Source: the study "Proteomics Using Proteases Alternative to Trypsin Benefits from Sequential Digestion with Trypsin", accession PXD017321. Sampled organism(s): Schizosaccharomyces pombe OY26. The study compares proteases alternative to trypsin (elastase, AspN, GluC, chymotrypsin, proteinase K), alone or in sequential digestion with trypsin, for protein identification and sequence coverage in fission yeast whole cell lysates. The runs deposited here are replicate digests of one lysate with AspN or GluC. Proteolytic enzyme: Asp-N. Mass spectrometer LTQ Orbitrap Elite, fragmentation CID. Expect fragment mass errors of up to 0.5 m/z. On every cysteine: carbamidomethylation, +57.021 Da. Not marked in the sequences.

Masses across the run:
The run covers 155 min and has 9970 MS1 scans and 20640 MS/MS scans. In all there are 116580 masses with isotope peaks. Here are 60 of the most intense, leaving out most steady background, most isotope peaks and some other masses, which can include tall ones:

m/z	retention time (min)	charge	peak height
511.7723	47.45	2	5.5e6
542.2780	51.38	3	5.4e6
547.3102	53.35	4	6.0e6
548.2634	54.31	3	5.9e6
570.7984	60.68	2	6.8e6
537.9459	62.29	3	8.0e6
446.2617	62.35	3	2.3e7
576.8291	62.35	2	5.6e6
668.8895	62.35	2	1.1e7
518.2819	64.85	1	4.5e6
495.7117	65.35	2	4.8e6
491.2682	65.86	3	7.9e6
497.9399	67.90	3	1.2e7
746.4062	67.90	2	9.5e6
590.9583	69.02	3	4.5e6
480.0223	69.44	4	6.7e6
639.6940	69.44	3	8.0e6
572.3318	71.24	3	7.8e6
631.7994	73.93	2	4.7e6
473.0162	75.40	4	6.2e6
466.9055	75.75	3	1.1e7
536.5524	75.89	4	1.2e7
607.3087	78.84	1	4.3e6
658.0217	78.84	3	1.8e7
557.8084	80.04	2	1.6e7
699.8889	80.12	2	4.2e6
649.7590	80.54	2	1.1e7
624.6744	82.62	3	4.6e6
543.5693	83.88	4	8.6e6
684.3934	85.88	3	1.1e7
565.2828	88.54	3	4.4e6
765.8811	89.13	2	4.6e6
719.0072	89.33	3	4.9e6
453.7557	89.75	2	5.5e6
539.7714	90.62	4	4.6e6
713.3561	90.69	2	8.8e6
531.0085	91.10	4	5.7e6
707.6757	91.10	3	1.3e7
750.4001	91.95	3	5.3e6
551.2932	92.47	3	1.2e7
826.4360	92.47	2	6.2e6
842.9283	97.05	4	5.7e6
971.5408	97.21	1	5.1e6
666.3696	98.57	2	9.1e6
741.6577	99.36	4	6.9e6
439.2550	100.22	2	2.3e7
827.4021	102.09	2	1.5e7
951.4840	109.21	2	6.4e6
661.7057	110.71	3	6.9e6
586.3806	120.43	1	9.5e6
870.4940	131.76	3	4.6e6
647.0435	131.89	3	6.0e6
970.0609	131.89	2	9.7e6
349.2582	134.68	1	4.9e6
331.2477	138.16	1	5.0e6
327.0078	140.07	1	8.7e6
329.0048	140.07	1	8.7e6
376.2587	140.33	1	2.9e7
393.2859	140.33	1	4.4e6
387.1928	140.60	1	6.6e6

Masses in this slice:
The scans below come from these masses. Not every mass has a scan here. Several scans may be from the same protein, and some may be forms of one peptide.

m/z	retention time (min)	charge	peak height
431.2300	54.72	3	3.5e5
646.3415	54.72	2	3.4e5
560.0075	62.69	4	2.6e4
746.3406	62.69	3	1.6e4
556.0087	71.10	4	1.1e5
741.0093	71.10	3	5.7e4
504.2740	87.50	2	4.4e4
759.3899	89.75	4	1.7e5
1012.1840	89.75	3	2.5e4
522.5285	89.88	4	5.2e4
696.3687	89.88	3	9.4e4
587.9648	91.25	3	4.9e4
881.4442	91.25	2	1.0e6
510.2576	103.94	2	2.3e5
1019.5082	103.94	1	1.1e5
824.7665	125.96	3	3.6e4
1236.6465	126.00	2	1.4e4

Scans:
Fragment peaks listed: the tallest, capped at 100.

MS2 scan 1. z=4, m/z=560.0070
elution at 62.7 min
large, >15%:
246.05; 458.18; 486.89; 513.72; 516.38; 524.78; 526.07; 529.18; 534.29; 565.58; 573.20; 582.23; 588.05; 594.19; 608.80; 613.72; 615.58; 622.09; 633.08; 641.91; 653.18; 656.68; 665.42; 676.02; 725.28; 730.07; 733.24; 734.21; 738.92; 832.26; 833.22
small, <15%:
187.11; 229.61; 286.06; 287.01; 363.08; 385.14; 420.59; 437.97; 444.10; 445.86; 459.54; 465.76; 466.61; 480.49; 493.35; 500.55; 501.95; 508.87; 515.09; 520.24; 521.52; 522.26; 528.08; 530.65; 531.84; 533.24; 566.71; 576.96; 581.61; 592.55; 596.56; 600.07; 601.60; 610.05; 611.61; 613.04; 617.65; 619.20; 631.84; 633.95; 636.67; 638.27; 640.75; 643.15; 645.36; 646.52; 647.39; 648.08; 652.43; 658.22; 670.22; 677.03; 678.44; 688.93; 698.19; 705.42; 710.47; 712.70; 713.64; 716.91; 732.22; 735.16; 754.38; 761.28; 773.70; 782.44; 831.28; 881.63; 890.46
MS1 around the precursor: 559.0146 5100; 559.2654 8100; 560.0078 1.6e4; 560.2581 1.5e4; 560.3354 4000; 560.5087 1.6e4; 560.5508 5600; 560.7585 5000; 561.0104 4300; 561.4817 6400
Rank 1: DNFHGRTMGIISM(ox)STDPDAR
P(correct): 98%
Labelled peaks: {"246.05": "y(2)", "286.06": "b(5)^2", "458.18": "y(4)", "508.87": "b(9)^2", "573.20": "y(5)", "622.09": "b(11)^2", "665.42": "b(12)^2", "705.42": "y(13)^2", "738.92": "b(13)^2", "761.28": "y(7)", "782.44": "b(14)^2", "890.46": "b(16)^2"}

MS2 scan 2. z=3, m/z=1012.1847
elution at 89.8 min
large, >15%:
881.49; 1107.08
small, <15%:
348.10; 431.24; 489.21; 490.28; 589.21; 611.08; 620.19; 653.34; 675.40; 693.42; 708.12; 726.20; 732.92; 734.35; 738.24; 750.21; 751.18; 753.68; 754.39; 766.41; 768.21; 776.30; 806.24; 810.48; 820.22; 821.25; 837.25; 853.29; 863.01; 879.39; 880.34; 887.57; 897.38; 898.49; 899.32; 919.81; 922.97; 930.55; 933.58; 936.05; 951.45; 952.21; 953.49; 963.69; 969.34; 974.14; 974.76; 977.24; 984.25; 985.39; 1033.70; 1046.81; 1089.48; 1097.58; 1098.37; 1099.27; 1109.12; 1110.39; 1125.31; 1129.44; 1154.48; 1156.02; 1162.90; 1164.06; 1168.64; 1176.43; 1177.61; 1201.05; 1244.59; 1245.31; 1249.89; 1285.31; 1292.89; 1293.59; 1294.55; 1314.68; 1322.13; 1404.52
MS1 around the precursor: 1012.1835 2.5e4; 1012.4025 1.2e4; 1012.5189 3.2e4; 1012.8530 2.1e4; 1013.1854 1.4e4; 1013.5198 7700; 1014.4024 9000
Rank 1: DNYGPYLPNVGPKISGADRVLRYNNIE
P(correct): 90%
Labelled peaks: {"738.24": "y(20)^3", "806.24": "b(7)-17", "881.49": "y(24)^3 or b(24)-18^3", "922.97": "y(16)^2", "951.45": "y(17)^2", "1097.58": "y(20)-18^2", "1098.37": "y(20)-17^2", "1107.08": "y(20)^2", "1293.59": "y(23)^2"}

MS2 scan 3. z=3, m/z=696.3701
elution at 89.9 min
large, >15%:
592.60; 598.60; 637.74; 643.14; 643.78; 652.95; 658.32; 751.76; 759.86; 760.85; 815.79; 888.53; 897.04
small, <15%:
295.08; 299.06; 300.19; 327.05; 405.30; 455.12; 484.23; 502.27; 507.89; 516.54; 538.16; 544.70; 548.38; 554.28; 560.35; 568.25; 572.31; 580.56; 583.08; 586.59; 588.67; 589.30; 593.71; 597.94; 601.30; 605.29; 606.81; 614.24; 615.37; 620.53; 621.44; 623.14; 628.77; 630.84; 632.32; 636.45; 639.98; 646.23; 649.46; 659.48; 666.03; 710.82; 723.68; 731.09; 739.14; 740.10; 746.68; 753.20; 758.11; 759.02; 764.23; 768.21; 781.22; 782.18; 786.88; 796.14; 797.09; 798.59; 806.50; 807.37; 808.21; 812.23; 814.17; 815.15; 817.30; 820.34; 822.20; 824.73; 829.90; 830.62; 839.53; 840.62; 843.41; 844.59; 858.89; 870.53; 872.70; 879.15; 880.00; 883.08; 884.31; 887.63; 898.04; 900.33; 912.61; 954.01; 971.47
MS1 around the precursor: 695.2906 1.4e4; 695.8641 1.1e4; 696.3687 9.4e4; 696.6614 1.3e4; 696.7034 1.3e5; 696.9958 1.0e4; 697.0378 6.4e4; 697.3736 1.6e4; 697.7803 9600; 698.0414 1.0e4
Rank 1: DRVLRYNNIEDLKYYL
P(correct): 99%
Labelled peaks: {"295.08": "y(2)", "484.23": "b(4)", "598.60": "b(14)^3", "637.74": "b(10)^2", "643.14": "y(10)^2", "652.95": "b(15)^3", "658.32": "y(15)^3", "751.76": "b(12)^2", "815.79": "b(13)^2", "897.04": "b(14)^2"}

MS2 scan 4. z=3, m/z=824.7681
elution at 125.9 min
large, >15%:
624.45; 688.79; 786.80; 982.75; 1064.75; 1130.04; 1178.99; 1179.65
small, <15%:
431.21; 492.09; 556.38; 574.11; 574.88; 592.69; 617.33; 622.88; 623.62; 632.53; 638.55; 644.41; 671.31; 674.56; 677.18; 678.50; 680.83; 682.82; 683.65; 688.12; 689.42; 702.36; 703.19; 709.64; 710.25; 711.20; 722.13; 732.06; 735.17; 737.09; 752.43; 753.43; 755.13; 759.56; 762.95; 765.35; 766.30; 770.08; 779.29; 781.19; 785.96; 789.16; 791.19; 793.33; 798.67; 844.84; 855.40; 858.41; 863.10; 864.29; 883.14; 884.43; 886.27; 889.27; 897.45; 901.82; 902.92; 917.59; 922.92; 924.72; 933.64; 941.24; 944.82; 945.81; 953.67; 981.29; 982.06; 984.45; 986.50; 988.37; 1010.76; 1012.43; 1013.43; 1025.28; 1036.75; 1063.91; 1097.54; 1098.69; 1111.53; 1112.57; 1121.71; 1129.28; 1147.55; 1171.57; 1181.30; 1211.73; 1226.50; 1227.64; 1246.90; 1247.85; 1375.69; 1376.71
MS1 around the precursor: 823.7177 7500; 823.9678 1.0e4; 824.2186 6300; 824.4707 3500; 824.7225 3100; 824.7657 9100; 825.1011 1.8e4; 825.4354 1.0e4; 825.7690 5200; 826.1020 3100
Rank 1: DTFGPKVAAFLVEPIQGEAGVMVP
P(correct): 90%
Labelled peaks: {"688.79": "b(13)^2", "702.36": "y(7)", "1097.54": "y(11)", "1130.04": "b(22)^2", "1147.55": "b(11)", "1178.99": "y(23)^2 or b(23)^2", "1375.69": "b(13)", "1376.71": "b(13) isotope"}

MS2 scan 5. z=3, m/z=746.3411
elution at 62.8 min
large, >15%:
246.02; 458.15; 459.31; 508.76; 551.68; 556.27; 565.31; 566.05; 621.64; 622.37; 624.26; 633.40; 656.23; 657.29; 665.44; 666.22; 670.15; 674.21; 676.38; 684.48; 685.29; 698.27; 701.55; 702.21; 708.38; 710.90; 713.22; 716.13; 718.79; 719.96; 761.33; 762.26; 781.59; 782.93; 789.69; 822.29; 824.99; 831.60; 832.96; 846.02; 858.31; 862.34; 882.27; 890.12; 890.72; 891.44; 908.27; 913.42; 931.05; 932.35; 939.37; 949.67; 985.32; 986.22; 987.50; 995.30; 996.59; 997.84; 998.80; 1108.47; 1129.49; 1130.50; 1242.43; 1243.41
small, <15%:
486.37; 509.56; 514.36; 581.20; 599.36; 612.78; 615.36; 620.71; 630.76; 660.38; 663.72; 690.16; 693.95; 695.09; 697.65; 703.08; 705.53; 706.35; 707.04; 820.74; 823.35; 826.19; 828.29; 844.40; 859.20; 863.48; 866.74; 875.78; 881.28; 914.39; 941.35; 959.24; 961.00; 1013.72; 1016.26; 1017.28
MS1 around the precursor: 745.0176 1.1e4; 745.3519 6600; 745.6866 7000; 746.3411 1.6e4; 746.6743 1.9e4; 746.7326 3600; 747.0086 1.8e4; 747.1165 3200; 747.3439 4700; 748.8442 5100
The same neutral mass as scan 1, in a different charge state and at about the same time. Shared peaks include scan 1's b(9)^2, b(11)^2, b(12)^2, b(16)^2, y(2), y(4), y(7) and y(13)^2.
Rank 1: DNFHGRTMGIISM(ox)STDPDAR
P(correct): 99%
Labelled peaks: {"246.02": "y(2)", "458.15": "y(4)", "459.31": "y(4) isotope", "508.76": "b(9)^2", "565.31": "b(10)^2", "621.64": "b(11)^2", "656.23": "y(6)-18 or b(12)-18^2", "665.44": "b(12)^2", "674.21": "y(6)", "705.53": "y(13)^2", "761.33": "y(7)", "762.26": "y(7) isotope", "828.29": "b(7)", "832.96": "b(15)^2", "862.34": "y(16)^2", "890.72": "b(16)^2", "908.27": "y(8)", "931.05": "y(17)^2", "941.35": "b(8)-18", "959.24": "b(8)", "995.30": "y(9)", "996.59": "b(18)^2", "1016.26": "b(9)", "1108.47": "y(10)", "1129.49": "b(10)", "1130.50": "b(10) isotope", "1242.43": "b(11)", "1243.41": "b(11) isotope"}

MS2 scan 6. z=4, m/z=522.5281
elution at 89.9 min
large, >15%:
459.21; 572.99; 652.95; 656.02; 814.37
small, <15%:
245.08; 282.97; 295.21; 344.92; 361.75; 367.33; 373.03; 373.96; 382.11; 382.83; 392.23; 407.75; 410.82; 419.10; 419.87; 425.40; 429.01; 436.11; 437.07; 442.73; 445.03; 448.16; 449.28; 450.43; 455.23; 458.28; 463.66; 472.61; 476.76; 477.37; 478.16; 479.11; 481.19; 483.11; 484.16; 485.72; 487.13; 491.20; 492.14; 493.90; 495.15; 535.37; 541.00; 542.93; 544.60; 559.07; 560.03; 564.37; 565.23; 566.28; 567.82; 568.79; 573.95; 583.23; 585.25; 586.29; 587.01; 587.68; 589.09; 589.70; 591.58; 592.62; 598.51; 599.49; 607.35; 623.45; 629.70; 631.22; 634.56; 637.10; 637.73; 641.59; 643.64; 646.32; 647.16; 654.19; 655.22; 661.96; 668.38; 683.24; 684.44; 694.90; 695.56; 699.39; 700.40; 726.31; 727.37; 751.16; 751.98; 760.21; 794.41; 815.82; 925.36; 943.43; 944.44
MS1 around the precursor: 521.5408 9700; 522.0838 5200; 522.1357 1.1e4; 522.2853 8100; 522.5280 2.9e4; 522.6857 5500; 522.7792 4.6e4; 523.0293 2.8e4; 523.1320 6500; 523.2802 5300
The same neutral mass as scan 3, in a different charge state and at about the same time. The peaks in common include scan 3's b(10)^2, b(13)^2, b(14)^3 and b(15)^3.
Rank 1: DRVLRYNNIEDLKYYL
P(correct): 99%
Labelled peaks: {"458.28": "y(3)", "459.21": "b(7)^2", "572.99": "b(9)^2", "586.29": "y(4)", "598.51": "b(14)^3", "637.73": "b(10)^2", "652.95": "b(15)^3", "694.90": "b(11)^2", "699.39": "y(5)", "700.40": "y(5) isotope", "814.37": "y(6)", "815.82": "b(13)^2", "943.43": "y(7)", "944.44": "y(7) isotope"}

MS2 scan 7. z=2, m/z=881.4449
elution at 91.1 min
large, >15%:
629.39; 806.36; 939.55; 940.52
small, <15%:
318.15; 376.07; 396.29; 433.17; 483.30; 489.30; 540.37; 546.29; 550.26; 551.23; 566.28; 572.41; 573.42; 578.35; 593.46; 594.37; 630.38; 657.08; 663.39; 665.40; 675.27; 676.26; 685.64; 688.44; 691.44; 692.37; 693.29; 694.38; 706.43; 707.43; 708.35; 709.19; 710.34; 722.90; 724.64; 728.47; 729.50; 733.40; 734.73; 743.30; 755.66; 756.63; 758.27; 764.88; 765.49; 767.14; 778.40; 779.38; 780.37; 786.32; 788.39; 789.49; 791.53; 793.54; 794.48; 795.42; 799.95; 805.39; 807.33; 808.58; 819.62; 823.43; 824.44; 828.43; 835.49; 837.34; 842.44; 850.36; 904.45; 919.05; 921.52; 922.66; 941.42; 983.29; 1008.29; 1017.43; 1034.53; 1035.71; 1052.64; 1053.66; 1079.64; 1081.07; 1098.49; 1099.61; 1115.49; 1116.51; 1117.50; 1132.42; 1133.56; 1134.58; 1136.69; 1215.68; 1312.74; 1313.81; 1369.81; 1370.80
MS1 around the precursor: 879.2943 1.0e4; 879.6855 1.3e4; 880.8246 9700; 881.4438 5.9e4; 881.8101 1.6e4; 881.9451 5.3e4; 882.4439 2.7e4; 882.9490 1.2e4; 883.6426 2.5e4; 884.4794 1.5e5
Rank 1: DNYGPYLPNVGPKISGA
P(correct): 99%
Labelled peaks: {"572.41": "y(6)", "573.42": "y(6) isotope", "629.39": "y(7)", "630.38": "y(7) isotope", "657.08": "y(13)^2", "685.64": "y(14)^2", "693.29": "b(6)-17", "694.38": "b(6)-17 isotope", "710.34": "b(6)", "728.47": "y(8)", "729.50": "y(8) isotope", "767.14": "y(15)^2", "805.39": "b(7)-18", "806.36": "b(7)-17", "807.33": "b(7)-17 isotope", "823.43": "b(7)", "842.44": "y(9)", "921.52": "y(10)-18", "939.55": "y(10)", "940.52": "y(10) isotope", "1052.64": "y(11)", "1053.66": "y(11) isotope", "1116.51": "b(10)-17", "1117.50": "b(10)-17 isotope", "1133.56": "b(10)", "1134.58": "b(10) isotope", "1312.74": "y(13)", "1313.81": "y(13) isotope", "1369.81": "y(14)", "1370.80": "y(14) isotope"}

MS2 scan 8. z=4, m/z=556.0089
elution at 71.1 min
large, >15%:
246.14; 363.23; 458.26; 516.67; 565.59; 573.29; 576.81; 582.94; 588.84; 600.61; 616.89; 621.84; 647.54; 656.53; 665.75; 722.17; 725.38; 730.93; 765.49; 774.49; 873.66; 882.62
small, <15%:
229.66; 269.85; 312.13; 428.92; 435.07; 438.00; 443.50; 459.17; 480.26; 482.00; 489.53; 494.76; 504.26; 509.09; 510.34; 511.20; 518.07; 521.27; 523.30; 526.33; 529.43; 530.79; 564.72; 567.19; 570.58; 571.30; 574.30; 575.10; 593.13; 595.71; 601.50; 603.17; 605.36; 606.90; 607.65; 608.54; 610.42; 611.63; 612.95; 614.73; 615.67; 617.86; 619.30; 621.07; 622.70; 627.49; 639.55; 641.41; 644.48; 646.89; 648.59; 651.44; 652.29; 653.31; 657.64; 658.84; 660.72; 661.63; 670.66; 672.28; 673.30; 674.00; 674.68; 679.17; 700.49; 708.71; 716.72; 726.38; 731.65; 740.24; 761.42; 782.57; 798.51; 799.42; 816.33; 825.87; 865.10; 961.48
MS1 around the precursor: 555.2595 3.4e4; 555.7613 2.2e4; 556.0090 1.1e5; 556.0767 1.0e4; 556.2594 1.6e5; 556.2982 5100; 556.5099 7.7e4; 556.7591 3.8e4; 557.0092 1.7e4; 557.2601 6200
Relative to scan 1, the neutral mass is about 15.99 Da lighter. Recurring here: scan 1's b(11)^2, b(12)^2, y(2), y(4), y(5) and y(7). Moved by the same mass, divided by the ion's charge: scan 1's b(13)^2 to 730.93, b(14)^2 to 774.49, b(16)^2 to 882.62.
Rank 1: DNFHGRTMGIISMSTDPDAR
P(correct): 99%
Labelled peaks: {"229.66": "y(4)^2", "246.14": "y(2)", "458.26": "y(4)", "459.17": "y(4) isotope", "565.59": "b(10)^2", "571.30": "b(5)", "573.29": "y(5)", "574.30": "y(5) isotope", "588.84": "b(16)^3", "621.84": "b(11)^2", "656.53": "b(12)-18^2", "665.75": "b(12)^2", "730.93": "b(13)^2", "761.42": "y(7)", "765.49": "b(14)-18^2", "774.49": "b(14)^2", "882.62": "b(16)^2"}

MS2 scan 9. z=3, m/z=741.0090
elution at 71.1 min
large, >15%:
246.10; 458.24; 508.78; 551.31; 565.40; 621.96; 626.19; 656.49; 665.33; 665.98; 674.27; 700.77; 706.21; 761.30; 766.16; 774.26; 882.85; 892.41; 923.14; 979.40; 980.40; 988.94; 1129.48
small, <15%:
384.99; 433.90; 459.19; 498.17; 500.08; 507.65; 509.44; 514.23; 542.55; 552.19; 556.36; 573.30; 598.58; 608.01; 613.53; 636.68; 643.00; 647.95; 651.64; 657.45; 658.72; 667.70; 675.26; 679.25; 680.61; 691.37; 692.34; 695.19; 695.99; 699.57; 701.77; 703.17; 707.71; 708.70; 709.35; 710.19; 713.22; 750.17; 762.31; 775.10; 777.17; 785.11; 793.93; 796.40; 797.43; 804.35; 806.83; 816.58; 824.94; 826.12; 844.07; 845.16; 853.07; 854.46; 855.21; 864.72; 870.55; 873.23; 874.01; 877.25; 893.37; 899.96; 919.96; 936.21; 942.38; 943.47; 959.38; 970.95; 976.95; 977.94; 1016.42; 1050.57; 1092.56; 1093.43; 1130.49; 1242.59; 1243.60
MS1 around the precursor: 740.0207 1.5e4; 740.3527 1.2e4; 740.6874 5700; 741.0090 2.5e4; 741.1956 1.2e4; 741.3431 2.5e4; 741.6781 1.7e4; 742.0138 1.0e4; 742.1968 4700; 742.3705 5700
Same neutral mass as scan 8, in a different charge state and at about the same time. Shared peaks include that scan's b(11)^2, b(12)^2, b(14)^2, b(16)^2, y(2), y(4), y(5) and y(7).
Rank 1: DNFHGRTMGIISMSTDPDAR
P(correct): 99%
Labelled peaks: {"246.10": "y(2)", "458.24": "y(4)", "459.19": "y(4) isotope", "508.78": "b(9)^2", "514.23": "b(4)", "551.31": "y(15)^3", "565.40": "b(10)^2", "573.30": "y(5)", "621.96": "b(11)^2", "656.49": "b(12)-18^2", "665.33": "b(12)^2", "674.27": "y(6)", "675.26": "y(6) isotope", "709.35": "b(6)-18", "761.30": "y(7)", "762.31": "y(7) isotope", "774.26": "b(14)^2", "824.94": "b(15)^2", "826.12": "y(15)^2", "854.46": "y(16)^2", "882.85": "b(16)^2", "892.41": "y(8)", "893.37": "y(8) isotope", "923.14": "y(17)^2", "942.38": "b(8)-17", "959.38": "b(8)", "979.40": "y(9)", "980.40": "y(9) isotope", "1016.42": "b(9)", "1092.56": "y(10)", "1093.43": "y(10) isotope", "1129.48": "b(10)", "1130.49": "b(10) isotope", "1242.59": "b(11)", "1243.60": "b(11) isotope"}

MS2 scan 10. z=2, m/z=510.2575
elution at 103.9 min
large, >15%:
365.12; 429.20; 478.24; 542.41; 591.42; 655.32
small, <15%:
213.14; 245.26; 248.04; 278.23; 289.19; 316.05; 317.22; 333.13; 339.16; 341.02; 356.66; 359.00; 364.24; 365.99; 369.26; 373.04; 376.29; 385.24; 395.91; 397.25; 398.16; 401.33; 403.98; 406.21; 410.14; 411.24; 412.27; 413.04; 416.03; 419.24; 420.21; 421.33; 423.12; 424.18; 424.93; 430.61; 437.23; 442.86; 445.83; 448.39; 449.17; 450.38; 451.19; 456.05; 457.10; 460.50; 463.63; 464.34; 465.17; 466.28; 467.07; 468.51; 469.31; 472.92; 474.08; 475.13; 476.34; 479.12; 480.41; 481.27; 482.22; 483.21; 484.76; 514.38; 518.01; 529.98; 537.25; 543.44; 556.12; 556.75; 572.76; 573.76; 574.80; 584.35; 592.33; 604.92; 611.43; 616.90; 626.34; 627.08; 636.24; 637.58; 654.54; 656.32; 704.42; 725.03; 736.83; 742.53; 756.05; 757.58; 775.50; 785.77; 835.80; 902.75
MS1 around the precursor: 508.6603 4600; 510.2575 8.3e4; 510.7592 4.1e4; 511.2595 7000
Rank 1: DEAIILSCV
P(correct): 99%
Labelled peaks: {"278.23": "y(2)", "316.05": "b(3)", "365.12": "y(3)", "365.99": "y(3) isotope", "411.24": "b(4)-18", "412.27": "b(4)-18 isotope", "429.20": "b(4)", "478.24": "y(4)", "479.12": "y(4) isotope", "542.41": "b(5)", "543.44": "b(5) isotope", "591.42": "y(5)", "592.33": "y(5) isotope", "655.32": "b(6)", "656.32": "b(6) isotope", "742.53": "b(7)"}

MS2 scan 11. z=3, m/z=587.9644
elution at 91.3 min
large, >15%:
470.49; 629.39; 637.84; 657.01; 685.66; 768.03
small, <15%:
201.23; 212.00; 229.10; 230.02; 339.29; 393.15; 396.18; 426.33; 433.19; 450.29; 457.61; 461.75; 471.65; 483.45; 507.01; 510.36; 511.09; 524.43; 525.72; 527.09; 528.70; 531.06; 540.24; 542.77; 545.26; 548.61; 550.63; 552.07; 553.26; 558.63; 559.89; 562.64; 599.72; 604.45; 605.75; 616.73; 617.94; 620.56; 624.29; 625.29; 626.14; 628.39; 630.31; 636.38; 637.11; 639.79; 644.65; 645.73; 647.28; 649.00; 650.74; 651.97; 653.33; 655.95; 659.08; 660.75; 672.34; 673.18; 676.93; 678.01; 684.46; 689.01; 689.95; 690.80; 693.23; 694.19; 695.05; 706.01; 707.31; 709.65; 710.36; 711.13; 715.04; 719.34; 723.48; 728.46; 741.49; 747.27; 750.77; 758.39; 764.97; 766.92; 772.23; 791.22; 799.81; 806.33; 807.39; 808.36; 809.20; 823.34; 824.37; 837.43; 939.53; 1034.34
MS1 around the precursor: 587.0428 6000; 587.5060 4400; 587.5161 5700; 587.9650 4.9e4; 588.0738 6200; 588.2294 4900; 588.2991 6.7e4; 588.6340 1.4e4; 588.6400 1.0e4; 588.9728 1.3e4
Same neutral mass as scan 7, in a different charge state and at about the same time. The peaks in common include scan 7's b(7), y(7), y(8), y(10), y(13)^2 and y(14)^2.
Rank 1: DNYGPYLPNVGPKISGA
P(correct): 99%
Labelled peaks: {"393.15": "b(3)", "450.29": "b(4)", "470.49": "y(10)^2", "527.09": "y(11)^2", "629.39": "y(7)", "630.31": "y(7) isotope", "644.65": "b(12)^2", "657.01": "y(13)^2", "685.66": "y(14)^2", "728.46": "y(8)", "764.97": "b(14)^2", "806.33": "b(7)-17", "807.39": "b(7)-17 isotope", "823.34": "b(7)", "824.37": "b(7) isotope", "939.53": "y(10)"}

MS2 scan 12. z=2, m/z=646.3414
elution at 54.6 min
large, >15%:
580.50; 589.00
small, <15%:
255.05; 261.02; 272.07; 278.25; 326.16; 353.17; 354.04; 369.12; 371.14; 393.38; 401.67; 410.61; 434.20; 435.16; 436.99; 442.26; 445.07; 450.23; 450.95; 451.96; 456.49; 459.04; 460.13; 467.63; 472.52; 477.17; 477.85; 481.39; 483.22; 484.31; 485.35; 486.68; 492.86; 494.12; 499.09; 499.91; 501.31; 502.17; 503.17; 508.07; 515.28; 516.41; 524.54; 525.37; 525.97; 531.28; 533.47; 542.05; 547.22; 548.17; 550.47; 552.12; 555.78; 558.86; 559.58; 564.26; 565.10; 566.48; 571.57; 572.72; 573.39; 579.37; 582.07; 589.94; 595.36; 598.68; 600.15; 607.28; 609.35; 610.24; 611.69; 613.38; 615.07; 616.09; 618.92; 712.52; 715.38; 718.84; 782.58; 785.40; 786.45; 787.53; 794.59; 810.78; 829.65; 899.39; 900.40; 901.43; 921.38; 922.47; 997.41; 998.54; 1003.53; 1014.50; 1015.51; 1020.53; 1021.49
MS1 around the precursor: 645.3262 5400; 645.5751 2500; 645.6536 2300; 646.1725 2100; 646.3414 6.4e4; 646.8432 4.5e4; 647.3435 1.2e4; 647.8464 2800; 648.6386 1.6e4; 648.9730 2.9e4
Rank 1: DRVLRYNNIE
P(correct): 99%
Labelled peaks: {"255.05": "b(2)-17", "272.07": "b(2)", "459.04": "b(7)^2", "484.31": "b(4)", "516.41": "b(8)^2", "589.00": "y(9)^2", "786.45": "b(6)-17", "787.53": "b(6)-17 isotope", "900.40": "b(7)-17", "901.43": "b(7)-17 isotope", "1014.50": "b(8)-17", "1015.51": "b(8)-17 isotope", "1020.53": "y(8)", "1021.49": "y(8) isotope"}

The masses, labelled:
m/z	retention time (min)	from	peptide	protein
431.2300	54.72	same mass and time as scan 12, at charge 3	DRVLRYNNIE	car2
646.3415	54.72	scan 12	DRVLRYNNIE	car2
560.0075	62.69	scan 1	DNFHGRTMGIISM(ox)STDPDAR	car2
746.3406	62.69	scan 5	DNFHGRTMGIISM(ox)STDPDAR	car2
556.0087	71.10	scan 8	DNFHGRTMGIISMSTDPDAR	car2
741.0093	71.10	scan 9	DNFHGRTMGIISMSTDPDAR	car2
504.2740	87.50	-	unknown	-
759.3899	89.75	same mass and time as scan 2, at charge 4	DNYGPYLPNVGPKISGADRVLRYNNIE	car2
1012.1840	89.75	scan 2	DNYGPYLPNVGPKISGADRVLRYNNIE	car2
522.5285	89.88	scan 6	DRVLRYNNIEDLKYYL	car2
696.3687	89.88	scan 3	DRVLRYNNIEDLKYYL	car2
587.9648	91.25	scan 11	DNYGPYLPNVGPKISGA	car2
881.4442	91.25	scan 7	DNYGPYLPNVGPKISGA	car2
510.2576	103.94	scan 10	DEAIILSCV	car2
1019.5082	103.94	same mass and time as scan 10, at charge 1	DEAIILSCV	car2
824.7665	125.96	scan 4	DTFGPKVAAFLVEPIQGEAGVMVP	car2
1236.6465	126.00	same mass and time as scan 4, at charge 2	DTFGPKVAAFLVEPIQGEAGVMVP	car2

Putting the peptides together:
- Scans 1, 2, 3, 4, 5, 6, 7, 8, 9, 10, 11 and 12: 7 peptides of Ornithine aminotransferase car2 (car2, Q9P7L5). These scans cover residues 139-224 of its 438 residues.